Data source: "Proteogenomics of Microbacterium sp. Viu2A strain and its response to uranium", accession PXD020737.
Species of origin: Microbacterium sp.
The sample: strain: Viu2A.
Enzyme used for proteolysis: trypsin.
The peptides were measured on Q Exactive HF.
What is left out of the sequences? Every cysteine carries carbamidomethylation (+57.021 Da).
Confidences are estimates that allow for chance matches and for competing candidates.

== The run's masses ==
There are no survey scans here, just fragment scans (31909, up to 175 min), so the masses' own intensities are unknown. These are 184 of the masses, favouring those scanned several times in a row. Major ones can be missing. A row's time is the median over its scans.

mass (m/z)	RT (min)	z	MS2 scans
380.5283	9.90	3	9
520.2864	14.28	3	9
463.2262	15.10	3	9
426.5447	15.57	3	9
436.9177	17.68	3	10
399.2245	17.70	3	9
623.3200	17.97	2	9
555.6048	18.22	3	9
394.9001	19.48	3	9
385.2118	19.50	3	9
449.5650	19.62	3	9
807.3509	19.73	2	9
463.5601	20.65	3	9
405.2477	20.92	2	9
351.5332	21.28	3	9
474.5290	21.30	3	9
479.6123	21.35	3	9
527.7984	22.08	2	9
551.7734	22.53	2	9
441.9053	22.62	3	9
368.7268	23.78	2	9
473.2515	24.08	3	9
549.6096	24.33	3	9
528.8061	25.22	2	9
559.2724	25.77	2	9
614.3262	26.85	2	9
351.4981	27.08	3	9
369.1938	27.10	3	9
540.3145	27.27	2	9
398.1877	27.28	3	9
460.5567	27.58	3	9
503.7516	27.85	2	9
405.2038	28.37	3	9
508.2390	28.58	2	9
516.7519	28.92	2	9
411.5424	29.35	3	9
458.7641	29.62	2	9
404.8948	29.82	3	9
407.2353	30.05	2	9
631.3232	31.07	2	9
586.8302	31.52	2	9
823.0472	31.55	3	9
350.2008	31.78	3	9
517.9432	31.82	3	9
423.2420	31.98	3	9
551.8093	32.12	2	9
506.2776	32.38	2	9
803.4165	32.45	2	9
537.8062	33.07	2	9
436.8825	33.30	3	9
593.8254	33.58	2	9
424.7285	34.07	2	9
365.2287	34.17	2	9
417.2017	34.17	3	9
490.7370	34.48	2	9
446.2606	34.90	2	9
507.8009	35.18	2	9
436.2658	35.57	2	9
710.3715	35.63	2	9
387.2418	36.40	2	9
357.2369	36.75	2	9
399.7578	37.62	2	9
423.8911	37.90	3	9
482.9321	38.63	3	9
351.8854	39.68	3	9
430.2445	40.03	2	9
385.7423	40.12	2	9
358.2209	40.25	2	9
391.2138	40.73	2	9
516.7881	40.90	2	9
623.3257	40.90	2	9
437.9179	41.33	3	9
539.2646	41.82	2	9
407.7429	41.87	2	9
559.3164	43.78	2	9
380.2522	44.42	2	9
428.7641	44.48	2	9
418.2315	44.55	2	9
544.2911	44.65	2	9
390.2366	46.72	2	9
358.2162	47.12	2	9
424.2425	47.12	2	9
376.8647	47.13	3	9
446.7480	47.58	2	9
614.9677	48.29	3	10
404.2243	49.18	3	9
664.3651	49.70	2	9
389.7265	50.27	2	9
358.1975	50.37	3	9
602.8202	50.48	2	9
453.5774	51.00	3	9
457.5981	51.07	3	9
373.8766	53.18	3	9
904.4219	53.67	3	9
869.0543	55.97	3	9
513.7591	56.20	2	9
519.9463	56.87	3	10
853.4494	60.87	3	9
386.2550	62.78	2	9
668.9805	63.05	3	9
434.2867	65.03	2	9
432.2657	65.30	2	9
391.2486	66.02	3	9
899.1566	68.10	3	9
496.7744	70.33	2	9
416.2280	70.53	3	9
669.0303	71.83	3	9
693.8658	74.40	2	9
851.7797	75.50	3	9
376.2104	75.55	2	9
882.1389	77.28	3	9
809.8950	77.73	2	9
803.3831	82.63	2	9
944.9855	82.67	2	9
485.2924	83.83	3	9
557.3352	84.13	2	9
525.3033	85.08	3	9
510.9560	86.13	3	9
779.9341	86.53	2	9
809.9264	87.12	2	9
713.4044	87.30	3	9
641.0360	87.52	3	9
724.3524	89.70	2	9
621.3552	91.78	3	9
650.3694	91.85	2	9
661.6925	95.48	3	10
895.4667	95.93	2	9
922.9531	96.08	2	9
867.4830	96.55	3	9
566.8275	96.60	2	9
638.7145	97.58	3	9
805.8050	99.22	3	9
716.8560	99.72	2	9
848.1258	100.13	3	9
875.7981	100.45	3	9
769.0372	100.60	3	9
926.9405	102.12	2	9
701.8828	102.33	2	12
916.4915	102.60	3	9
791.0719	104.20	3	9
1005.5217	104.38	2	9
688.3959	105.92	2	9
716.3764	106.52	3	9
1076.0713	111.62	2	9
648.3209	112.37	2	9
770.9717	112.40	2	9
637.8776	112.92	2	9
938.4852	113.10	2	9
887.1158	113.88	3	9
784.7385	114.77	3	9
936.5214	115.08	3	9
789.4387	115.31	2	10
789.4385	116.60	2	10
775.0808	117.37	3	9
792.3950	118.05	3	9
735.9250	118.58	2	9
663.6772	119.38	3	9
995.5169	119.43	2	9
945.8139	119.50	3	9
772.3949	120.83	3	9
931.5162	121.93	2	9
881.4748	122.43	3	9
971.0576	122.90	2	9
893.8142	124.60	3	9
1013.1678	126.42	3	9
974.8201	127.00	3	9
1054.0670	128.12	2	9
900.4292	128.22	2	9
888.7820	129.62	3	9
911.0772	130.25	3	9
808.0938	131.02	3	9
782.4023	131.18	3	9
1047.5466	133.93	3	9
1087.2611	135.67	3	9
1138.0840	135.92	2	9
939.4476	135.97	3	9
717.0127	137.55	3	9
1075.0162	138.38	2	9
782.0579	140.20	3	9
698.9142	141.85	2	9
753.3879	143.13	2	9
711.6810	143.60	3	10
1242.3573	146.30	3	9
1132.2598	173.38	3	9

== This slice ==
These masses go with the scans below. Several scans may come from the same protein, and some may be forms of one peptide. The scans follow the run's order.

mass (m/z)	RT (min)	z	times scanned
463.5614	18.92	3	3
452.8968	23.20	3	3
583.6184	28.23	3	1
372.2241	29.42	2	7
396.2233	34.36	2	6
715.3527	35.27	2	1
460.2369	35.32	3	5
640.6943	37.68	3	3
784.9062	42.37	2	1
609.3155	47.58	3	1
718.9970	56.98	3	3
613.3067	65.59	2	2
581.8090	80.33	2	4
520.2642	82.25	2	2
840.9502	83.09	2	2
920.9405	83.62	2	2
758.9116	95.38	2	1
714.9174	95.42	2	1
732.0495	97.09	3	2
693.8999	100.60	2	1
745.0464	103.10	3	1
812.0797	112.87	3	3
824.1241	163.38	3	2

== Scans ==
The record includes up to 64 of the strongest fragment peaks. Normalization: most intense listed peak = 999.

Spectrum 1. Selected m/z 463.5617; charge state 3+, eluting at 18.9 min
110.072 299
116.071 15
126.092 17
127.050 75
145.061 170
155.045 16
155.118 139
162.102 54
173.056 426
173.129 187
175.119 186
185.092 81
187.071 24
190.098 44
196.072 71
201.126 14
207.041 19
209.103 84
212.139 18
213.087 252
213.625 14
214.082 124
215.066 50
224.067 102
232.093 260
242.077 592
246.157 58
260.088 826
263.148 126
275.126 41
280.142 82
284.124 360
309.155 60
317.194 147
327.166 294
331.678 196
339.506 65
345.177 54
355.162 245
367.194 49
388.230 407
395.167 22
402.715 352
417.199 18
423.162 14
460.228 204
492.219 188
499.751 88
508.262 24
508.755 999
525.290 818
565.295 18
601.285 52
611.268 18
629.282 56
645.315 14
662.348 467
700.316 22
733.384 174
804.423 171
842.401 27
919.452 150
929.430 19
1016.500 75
First choice: DGSIPDAAHHAAAR (99%)
Protein: Uncharacterized protein (MLI01_26230, A0A4Y4B7H5, Microbacterium maritypicum)
Ions assigned:
110.07: immonium H
145.06: a2
155.05: b2-H2O
173.06: b2
175.12: y1
185.09: int PD-CO
187.07: int DA
209.10: int AH
213.09: int PD
232.09: a3
242.08: b3-H2O
246.16: y2
260.09: b3
263.15: y5++
275.13: int HH
280.14: int AAH
284.12: int PDA
317.19: y3
331.68: y6++
355.16: b4-H2O
367.19: y7++
388.23: y4
395.17: int DAAH
402.72: y8++
417.20: int AAHH
460.23: y9++
492.22: b10-H2O++
499.75: y10-H2O++
508.26: y5-NH3
508.76: y10++
525.29: y5
565.30: y11++
629.28: int PDAAHH
645.32: y6-NH3
662.35: y6
733.38: y7
804.42: y8
919.45: y9
1016.50: y10

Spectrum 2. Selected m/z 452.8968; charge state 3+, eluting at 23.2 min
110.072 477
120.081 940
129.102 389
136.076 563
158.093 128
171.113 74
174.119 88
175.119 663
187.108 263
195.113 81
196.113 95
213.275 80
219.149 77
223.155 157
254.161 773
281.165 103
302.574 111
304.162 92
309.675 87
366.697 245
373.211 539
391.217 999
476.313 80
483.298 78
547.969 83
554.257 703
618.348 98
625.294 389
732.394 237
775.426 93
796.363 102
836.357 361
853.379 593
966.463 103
First choice: RPHIGGNAYSER (99%)
Protein: UDP-galactopyranose mutase (glf, A0AAD3ZZF5, Microbacterium maritypicum)
Ions assigned:
110.07: immonium H
136.08: immonium Y
158.09: y1-NH3
171.11: int IG
175.12: y1
187.11: b3-H2O++
196.11: b3++
254.16: b2
281.17: b5++
304.16: y2
309.68: b6++
366.70: b7++
373.21: b3-H2O
391.22: b3
554.26: y4
618.35: b6
625.29: y5
732.39: b7
796.36: y7
836.36: y8-NH3
853.38: y8
966.46: y9

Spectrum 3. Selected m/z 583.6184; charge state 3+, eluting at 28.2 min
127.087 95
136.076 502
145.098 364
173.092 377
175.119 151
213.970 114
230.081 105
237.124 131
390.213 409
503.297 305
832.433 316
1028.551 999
First choice: ATYM(ox)THPVSNQLSQR (90%)
Protein: Flagellar biosynthesis protein (F6W70_08915, A0AAD4A0D7, Microbacterium maritypicum)
Ions assigned:
136.08: immonium Y
145.10: a2
173.09: b2
175.12: y1
390.21: y3
503.30: y4
832.43: y7
1028.55: y9

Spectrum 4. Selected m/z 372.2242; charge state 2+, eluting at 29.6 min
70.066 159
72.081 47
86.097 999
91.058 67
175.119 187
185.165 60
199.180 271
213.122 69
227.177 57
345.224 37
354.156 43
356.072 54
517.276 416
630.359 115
First choice: LIDGVAR (75%)
Protein: Cell division protein ZapE (zapE, A0ACD4BBT9, Microbacterium maritypicum), if the peptide is right
Ions assigned:
72.08: immonium V
86.10: immonium L/I
175.12: y1
199.18: a2
227.18: b2
345.22: y3
517.28: y5
630.36: y6

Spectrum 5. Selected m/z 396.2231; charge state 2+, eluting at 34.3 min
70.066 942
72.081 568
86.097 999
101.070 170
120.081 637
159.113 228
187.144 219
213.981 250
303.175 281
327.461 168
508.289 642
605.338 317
First choice: VSPSFVR (85%)
Protein: Siderophore-interacting protein (PWF71_01910, A0AAJ5VC26, Microbacterium maritypicum)
Ions assigned:
70.07: immonium P
72.08: immonium V
120.08: immonium F
159.11: a2
303.18: y5++
508.29: y4
605.34: y5

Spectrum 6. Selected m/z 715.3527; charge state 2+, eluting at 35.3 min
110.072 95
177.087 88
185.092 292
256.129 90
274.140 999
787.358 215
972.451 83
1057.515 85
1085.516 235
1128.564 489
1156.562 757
First choice: GTVREEDQGLAPSA (90%)
Protein: Phosphoribosyltransferase (NMQ05_05725, A0ACD4B9K3, Microbacterium maritypicum)
Ions assigned:
177.09: y2
185.09: int PS
256.13: y3-H2O
274.14: y3
787.36: b7
972.45: b9
1085.52: b10
1128.56: a11
1156.56: b11

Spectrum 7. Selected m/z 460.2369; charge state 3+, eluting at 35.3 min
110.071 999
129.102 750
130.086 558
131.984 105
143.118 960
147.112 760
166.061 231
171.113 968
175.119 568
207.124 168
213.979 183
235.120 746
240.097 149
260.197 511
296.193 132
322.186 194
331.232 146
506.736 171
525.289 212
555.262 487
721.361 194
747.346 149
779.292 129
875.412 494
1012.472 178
First choice: VAVPHQDDADALK (99%)
Protein: Flavodoxin-dependent (E)-4-hydroxy-3-methylbut-2-enyl-diphosphate synthase (ispG, A0ACD4B218, Microbacterium maritypicum)
Ions assigned:
110.07: immonium H
129.10: y1-H2O
130.09: y1-NH3
143.12: a2
147.11: y1
171.11: b2
207.12: int PH-CO
235.12: int PH
260.20: y2
331.23: y3
506.74: y9++
555.26: y10++
747.35: y7
875.41: y8
1012.47: y9

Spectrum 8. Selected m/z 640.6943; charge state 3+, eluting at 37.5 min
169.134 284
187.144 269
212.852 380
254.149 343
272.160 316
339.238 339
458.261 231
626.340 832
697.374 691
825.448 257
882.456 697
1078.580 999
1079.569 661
First choice: LGTIVTKEPVGQAGTGVHR (90%)
Protein: Flagellar biosynthesis protein (F6W70_08915, A0AAD4A0D7, Microbacterium maritypicum)
Ions assigned:
254.15: b3-H2O
272.16: b3
458.26: int VTKE
626.34: y6
697.37: y7
825.45: y8
882.46: y9
1078.58: y11

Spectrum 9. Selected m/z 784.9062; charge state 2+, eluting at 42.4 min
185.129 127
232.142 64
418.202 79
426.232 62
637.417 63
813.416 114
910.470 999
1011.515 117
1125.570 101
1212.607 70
First choice: LAATSNTPPNALGEGR (99%)
Protein: Cell division protein ZapE (zapE, A0ACD4BBT9, Microbacterium maritypicum)
Ions assigned:
185.13: b2
232.14: y2
418.20: y4
426.23: b5-H2O
813.42: y8
910.47: y9
1011.52: y10
1125.57: y11
1212.61: y12

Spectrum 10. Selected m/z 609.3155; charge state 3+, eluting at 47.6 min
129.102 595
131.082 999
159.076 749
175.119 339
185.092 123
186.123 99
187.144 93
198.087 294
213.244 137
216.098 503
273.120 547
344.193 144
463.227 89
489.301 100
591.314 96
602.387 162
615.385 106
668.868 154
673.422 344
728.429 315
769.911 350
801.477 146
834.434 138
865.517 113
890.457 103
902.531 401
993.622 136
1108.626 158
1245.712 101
First choice: SAETTTTDRPTYILTR (90%)
Protein: Siderophore-interacting protein (PWF71_01910, A0AAJ5VC26, Microbacterium maritypicum)
Ions assigned:
131.08: a2
159.08: b2
175.12: y1
186.12: y3-H2O++
668.87: y11++
769.91: y13++
834.43: y14++
Probable second peptide in the scan: GSATTQALAASIK/2 at m/z 609.84, with b3 216.10, y5 489.30, y6 602.39, y7 673.42, y8 801.48, y9 902.53

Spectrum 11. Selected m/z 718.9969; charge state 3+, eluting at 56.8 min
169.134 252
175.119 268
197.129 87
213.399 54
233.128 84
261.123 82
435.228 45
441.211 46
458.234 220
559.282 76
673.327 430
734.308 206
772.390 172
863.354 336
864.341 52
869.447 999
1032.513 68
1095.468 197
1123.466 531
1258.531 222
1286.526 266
First choice: FAERDDEPYYPVNTPADR (99%)
Protein: UDP-galactopyranose mutase (glf, A0AAD3ZZF5, Microbacterium maritypicum)
Ions assigned:
169.13: int PV-CO
175.12: y1
197.13: int PV
233.13: int PY-CO
261.12: int PY
435.23: y8++
441.21: y4-NH3
458.23: y4
559.28: y5
673.33: y6
734.31: b6
772.39: y7
863.35: b7
869.45: y8
1032.51: y9
1095.47: a9
1123.47: b9
1258.53: a10
1286.53: b10

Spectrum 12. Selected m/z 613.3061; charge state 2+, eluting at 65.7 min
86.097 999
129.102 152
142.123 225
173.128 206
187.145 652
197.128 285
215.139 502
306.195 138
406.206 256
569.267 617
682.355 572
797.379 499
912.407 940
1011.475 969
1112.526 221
First choice: LTVDDLYGSSR (99%)
Protein: Chromosomal replication initiator protein DnaA (dnaA, A0ACD4B6B5, Microbacterium maritypicum)
Ions assigned:
86.10: immonium L/I
187.15: a2
197.13: b2-H2O
215.14: b2
406.21: y4
569.27: y5
682.36: y6
797.38: y7
912.41: y8
1011.48: y9
1112.53: y10

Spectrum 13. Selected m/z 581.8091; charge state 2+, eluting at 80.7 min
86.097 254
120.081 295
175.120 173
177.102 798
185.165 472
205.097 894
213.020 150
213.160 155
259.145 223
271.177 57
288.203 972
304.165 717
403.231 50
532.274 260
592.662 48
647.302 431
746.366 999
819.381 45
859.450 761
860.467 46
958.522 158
First choice: GFVIVDEDLR (99%)
Protein: Dihydrolipoyl dehydrogenase (pdhD, A0A4Y4B627, Microbacterium maritypicum)
Ions assigned:
86.10: immonium L/I
120.08: immonium F
175.12: y1
177.10: a2
185.17: int VI-CO
205.10: b2
213.16: int VI
271.18: y2-NH3
288.20: y2
304.17: b3
403.23: y3
532.27: y4
647.30: y5
746.37: y6
859.45: y7
958.52: y8

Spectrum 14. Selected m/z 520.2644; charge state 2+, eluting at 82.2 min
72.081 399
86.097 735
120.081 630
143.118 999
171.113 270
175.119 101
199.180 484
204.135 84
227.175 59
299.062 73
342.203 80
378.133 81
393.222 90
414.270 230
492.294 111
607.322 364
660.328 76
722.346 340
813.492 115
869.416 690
First choice: AVFDDVFAR (99%)
Protein: Haloacid dehalogenase (MLI01_04830, A0A4Y4B1K2, Microbacterium maritypicum)
Ions assigned:
72.08: immonium V
120.08: immonium F
143.12: a2
171.11: b2
175.12: y1
378.13: int FDD
393.22: y3
492.29: y4
607.32: y5
722.35: y6
869.42: y7

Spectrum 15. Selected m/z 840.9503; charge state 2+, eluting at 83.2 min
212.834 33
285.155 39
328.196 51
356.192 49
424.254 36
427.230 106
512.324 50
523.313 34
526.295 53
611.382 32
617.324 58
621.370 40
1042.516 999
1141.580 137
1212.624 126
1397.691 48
First choice: LGIGGAAVPAAADELAER (90%)
Protein: Protein RecA (recA, A0A4Y4BCG1, Microbacterium maritypicum)
Ions assigned:
285.16: int GIGG
617.32: y5
621.37: b8-H2O
1042.52: y10
1141.58: y11
1212.62: y12
1397.69: y15

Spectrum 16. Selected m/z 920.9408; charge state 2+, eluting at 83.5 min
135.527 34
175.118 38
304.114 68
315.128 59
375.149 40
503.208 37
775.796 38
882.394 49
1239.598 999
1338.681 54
First choice: STDAQVPFLTQEAYDR (90%)
Protein: Transcription elongation factor GreA (greA, A0A4Y4B593, Microbacterium maritypicum)
Ions assigned:
175.12: y1
304.11: b3
315.13: int DAQ
375.15: b4
503.21: b5
882.39: y7
1239.60: y10

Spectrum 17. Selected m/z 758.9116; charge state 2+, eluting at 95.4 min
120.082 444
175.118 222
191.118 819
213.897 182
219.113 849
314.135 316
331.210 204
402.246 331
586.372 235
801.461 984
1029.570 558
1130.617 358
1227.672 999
First choice: AFAPTDLSQAIAGVR (99%)
Protein: Shikimate 5-dehydrogenase (PWF71_00265, A0AAJ5VBH3, Microbacterium maritypicum)
Ions assigned:
120.08: immonium F
175.12: y1
191.12: a2
219.11: b2
314.14: int PTD
331.21: y3
402.25: y4
586.37: y6
801.46: y8
1029.57: y10
1130.62: y11
1227.67: y12

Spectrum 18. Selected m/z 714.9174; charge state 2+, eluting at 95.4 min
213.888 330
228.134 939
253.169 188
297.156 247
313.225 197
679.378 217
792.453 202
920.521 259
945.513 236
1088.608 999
First choice: GGLLPAGAIAYGLGAK (90%)
Protein: Phosphoribosyltransferase (NMQ05_05725, A0ACD4B9K3, Microbacterium maritypicum)
Ions assigned:
228.13: b3
297.16: int PAGA
679.38: y7
792.45: y8
920.52: y10
1088.61: y12

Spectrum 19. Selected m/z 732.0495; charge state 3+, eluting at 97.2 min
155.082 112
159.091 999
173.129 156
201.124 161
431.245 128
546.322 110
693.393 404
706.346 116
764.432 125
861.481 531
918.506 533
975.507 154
First choice: GDWPLHLGVTEAGPAFQGTIK (90%)
Protein: Flavodoxin-dependent (E)-4-hydroxy-3-methylbut-2-enyl-diphosphate synthase (ispG, A0ACD4B218, Microbacterium maritypicum)
Ions assigned:
155.08: int GP
159.09: immonium W
201.12: y4-NH3++
431.25: y8++
546.32: y5
693.39: y6
764.43: y7
861.48: y8
918.51: y9
975.51: b9

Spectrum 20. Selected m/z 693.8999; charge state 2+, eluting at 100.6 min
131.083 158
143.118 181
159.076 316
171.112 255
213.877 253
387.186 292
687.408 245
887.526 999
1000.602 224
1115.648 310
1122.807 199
First choice: SALDISLAQTVLR (90%)
Protein: Chromosomal replication initiator protein DnaA (dnaA, A0ACD4B6B5, Microbacterium maritypicum)
Ions assigned:
131.08: a2
159.08: b2
387.19: b4
687.41: y6
887.53: y8
1000.60: y9
1115.65: y10

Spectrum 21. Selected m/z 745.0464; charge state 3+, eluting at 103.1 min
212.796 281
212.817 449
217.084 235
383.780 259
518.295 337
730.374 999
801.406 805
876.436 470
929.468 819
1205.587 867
First choice: SRFEWGLITDVQAPDLETR (90%)
Protein: Chromosomal replication initiator protein DnaA (dnaA, A0ACD4B6B5, Microbacterium maritypicum)
Ions assigned:
217.08: int TD
518.30: y4
730.37: y6
801.41: y7
876.44: b7
929.47: y8
1205.59: b10

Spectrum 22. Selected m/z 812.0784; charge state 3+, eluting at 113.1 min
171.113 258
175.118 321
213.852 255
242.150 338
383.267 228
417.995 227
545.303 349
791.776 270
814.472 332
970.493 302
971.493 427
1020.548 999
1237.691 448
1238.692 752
First choice: AVAVEDATSGAASAAAAGFATVVGVDR (60%)
Protein: Haloacid dehalogenase (MLI01_04830, A0A4Y4B1K2, Microbacterium maritypicum), if the peptide is right
Ions assigned:
171.11: b2
175.12: y1
242.15: b3
545.30: y5
1020.55: y10

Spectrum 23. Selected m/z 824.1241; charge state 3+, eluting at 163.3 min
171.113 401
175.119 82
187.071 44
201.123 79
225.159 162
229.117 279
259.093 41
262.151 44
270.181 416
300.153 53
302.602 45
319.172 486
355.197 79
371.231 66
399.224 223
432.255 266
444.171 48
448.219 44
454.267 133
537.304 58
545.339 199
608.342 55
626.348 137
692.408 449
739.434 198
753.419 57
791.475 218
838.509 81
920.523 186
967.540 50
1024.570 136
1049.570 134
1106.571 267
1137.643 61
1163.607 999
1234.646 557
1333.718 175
First choice: GIVEPGTVVTALVAGGEEVFLLGSR (99%)
Protein: Transcription elongation factor GreA (greA, A0A4Y4B593, Microbacterium maritypicum)
Ions assigned:
171.11: b2
175.12: y1
187.07: int GE
201.12: int TV
229.12: int VE
259.09: int EE
262.15: y2
270.18: b3
319.17: y3
355.20: int PGTV
371.23: a4
399.22: b4
432.26: y4
454.27: int PGTVV
545.34: y5
692.41: y6
753.42: b8
791.48: y7
920.52: y8
1024.57: b11
1049.57: y9
1106.57: y10
1137.64: b12
1163.61: y11
1234.65: y12
1333.72: y13

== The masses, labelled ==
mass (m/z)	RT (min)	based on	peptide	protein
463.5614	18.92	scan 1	DGSIPDAAHHAAAR	Uncharacterized protein (A0A4Y4B7H5)
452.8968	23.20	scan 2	RPHIGGNAYSER	glf
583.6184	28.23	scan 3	ATYM(ox)THPVSNQLSQR	Flagellar biosynthesis protein (A0AAD4A0D7)
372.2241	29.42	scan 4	LIDGVAR (uncertain)	zapE, if the peptide is right
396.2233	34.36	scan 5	VSPSFVR	Siderophore-interacting protein (A0AAJ5VC26)
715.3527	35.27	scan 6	GTVREEDQGLAPSA	Phosphoribosyltransferase (A0ACD4B9K3)
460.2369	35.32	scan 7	VAVPHQDDADALK	ispG
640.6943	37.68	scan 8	LGTIVTKEPVGQAGTGVHR	Flagellar biosynthesis protein (A0AAD4A0D7)
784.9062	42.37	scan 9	LAATSNTPPNALGEGR	zapE
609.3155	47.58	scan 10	SAETTTTDRPTYILTR	Siderophore-interacting protein (A0AAJ5VC26)
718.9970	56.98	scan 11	FAERDDEPYYPVNTPADR	glf
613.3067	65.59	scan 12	LTVDDLYGSSR	dnaA
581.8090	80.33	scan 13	GFVIVDEDLR	pdhD
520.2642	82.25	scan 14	AVFDDVFAR	Haloacid dehalogenase (A0A4Y4B1K2)
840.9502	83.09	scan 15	LGIGGAAVPAAADELAER	recA
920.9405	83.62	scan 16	STDAQVPFLTQEAYDR	greA
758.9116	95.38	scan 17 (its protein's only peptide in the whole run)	AFAPTDLSQAIAGVR	Shikimate 5-dehydrogenase (A0AAJ5VBH3) (rests on one peptide)
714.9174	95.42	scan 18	GGLLPAGAIAYGLGAK	Phosphoribosyltransferase (A0ACD4B9K3)
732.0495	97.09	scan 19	GDWPLHLGVTEAGPAFQGTIK	ispG
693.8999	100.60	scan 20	SALDISLAQTVLR	dnaA
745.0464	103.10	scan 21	SRFEWGLITDVQAPDLETR	dnaA
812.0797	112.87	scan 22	AVAVEDATSGAASAAAAGFATVVGVDR (uncertain)	Haloacid dehalogenase (A0A4Y4B1K2), if the peptide is right
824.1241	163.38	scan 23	GIVEPGTVVTALVAGGEEVFLLGSR	greA

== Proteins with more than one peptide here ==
- Scans 2 and 11: 2 peptides of UDP-galactopyranose mutase (glf, A0AAD3ZZF5, Microbacterium maritypicum). These scans cover residues 32-43 and 315-332 of its 378 residues.
- Scans 3 and 8: 2 peptides of Flagellar biosynthesis protein (F6W70_08915, A0AAD4A0D7, Microbacterium maritypicum). These scans cover residues 75-89 and 135-153 of its 338 residues.
- Scans 5 and 10: 2 peptides of Siderophore-interacting protein (PWF71_01910, A0AAJ5VC26, Microbacterium maritypicum). These scans cover residues 2-17 and 26-32 of its 320 residues.
- Scans 6 and 18: 2 peptides of Phosphoribosyltransferase (NMQ05_05725, A0ACD4B9K3, Microbacterium maritypicum). These scans cover residues 43-58 and 156-169 of its 169 residues.
- Scans 7 and 19: 2 peptides of Flavodoxin-dependent (E)-4-hydroxy-3-methylbut-2-enyl-diphosphate synthase (ispG, A0ACD4B218, Microbacterium maritypicum). These scans cover residues 70-82 and 209-229 of its 383 residues.
- Scans 12, 20 and 21: 3 peptides of Chromosomal replication initiator protein DnaA (dnaA, A0ACD4B6B5, Microbacterium maritypicum). These scans cover residues 278-296, 346-358 and 384-394 of its 463 residues.
- Scans 16 and 23: 2 peptides of Transcription elongation factor GreA (greA, A0A4Y4B593, Microbacterium maritypicum). These scans cover residues 2-17 and 86-110 of its 162 residues.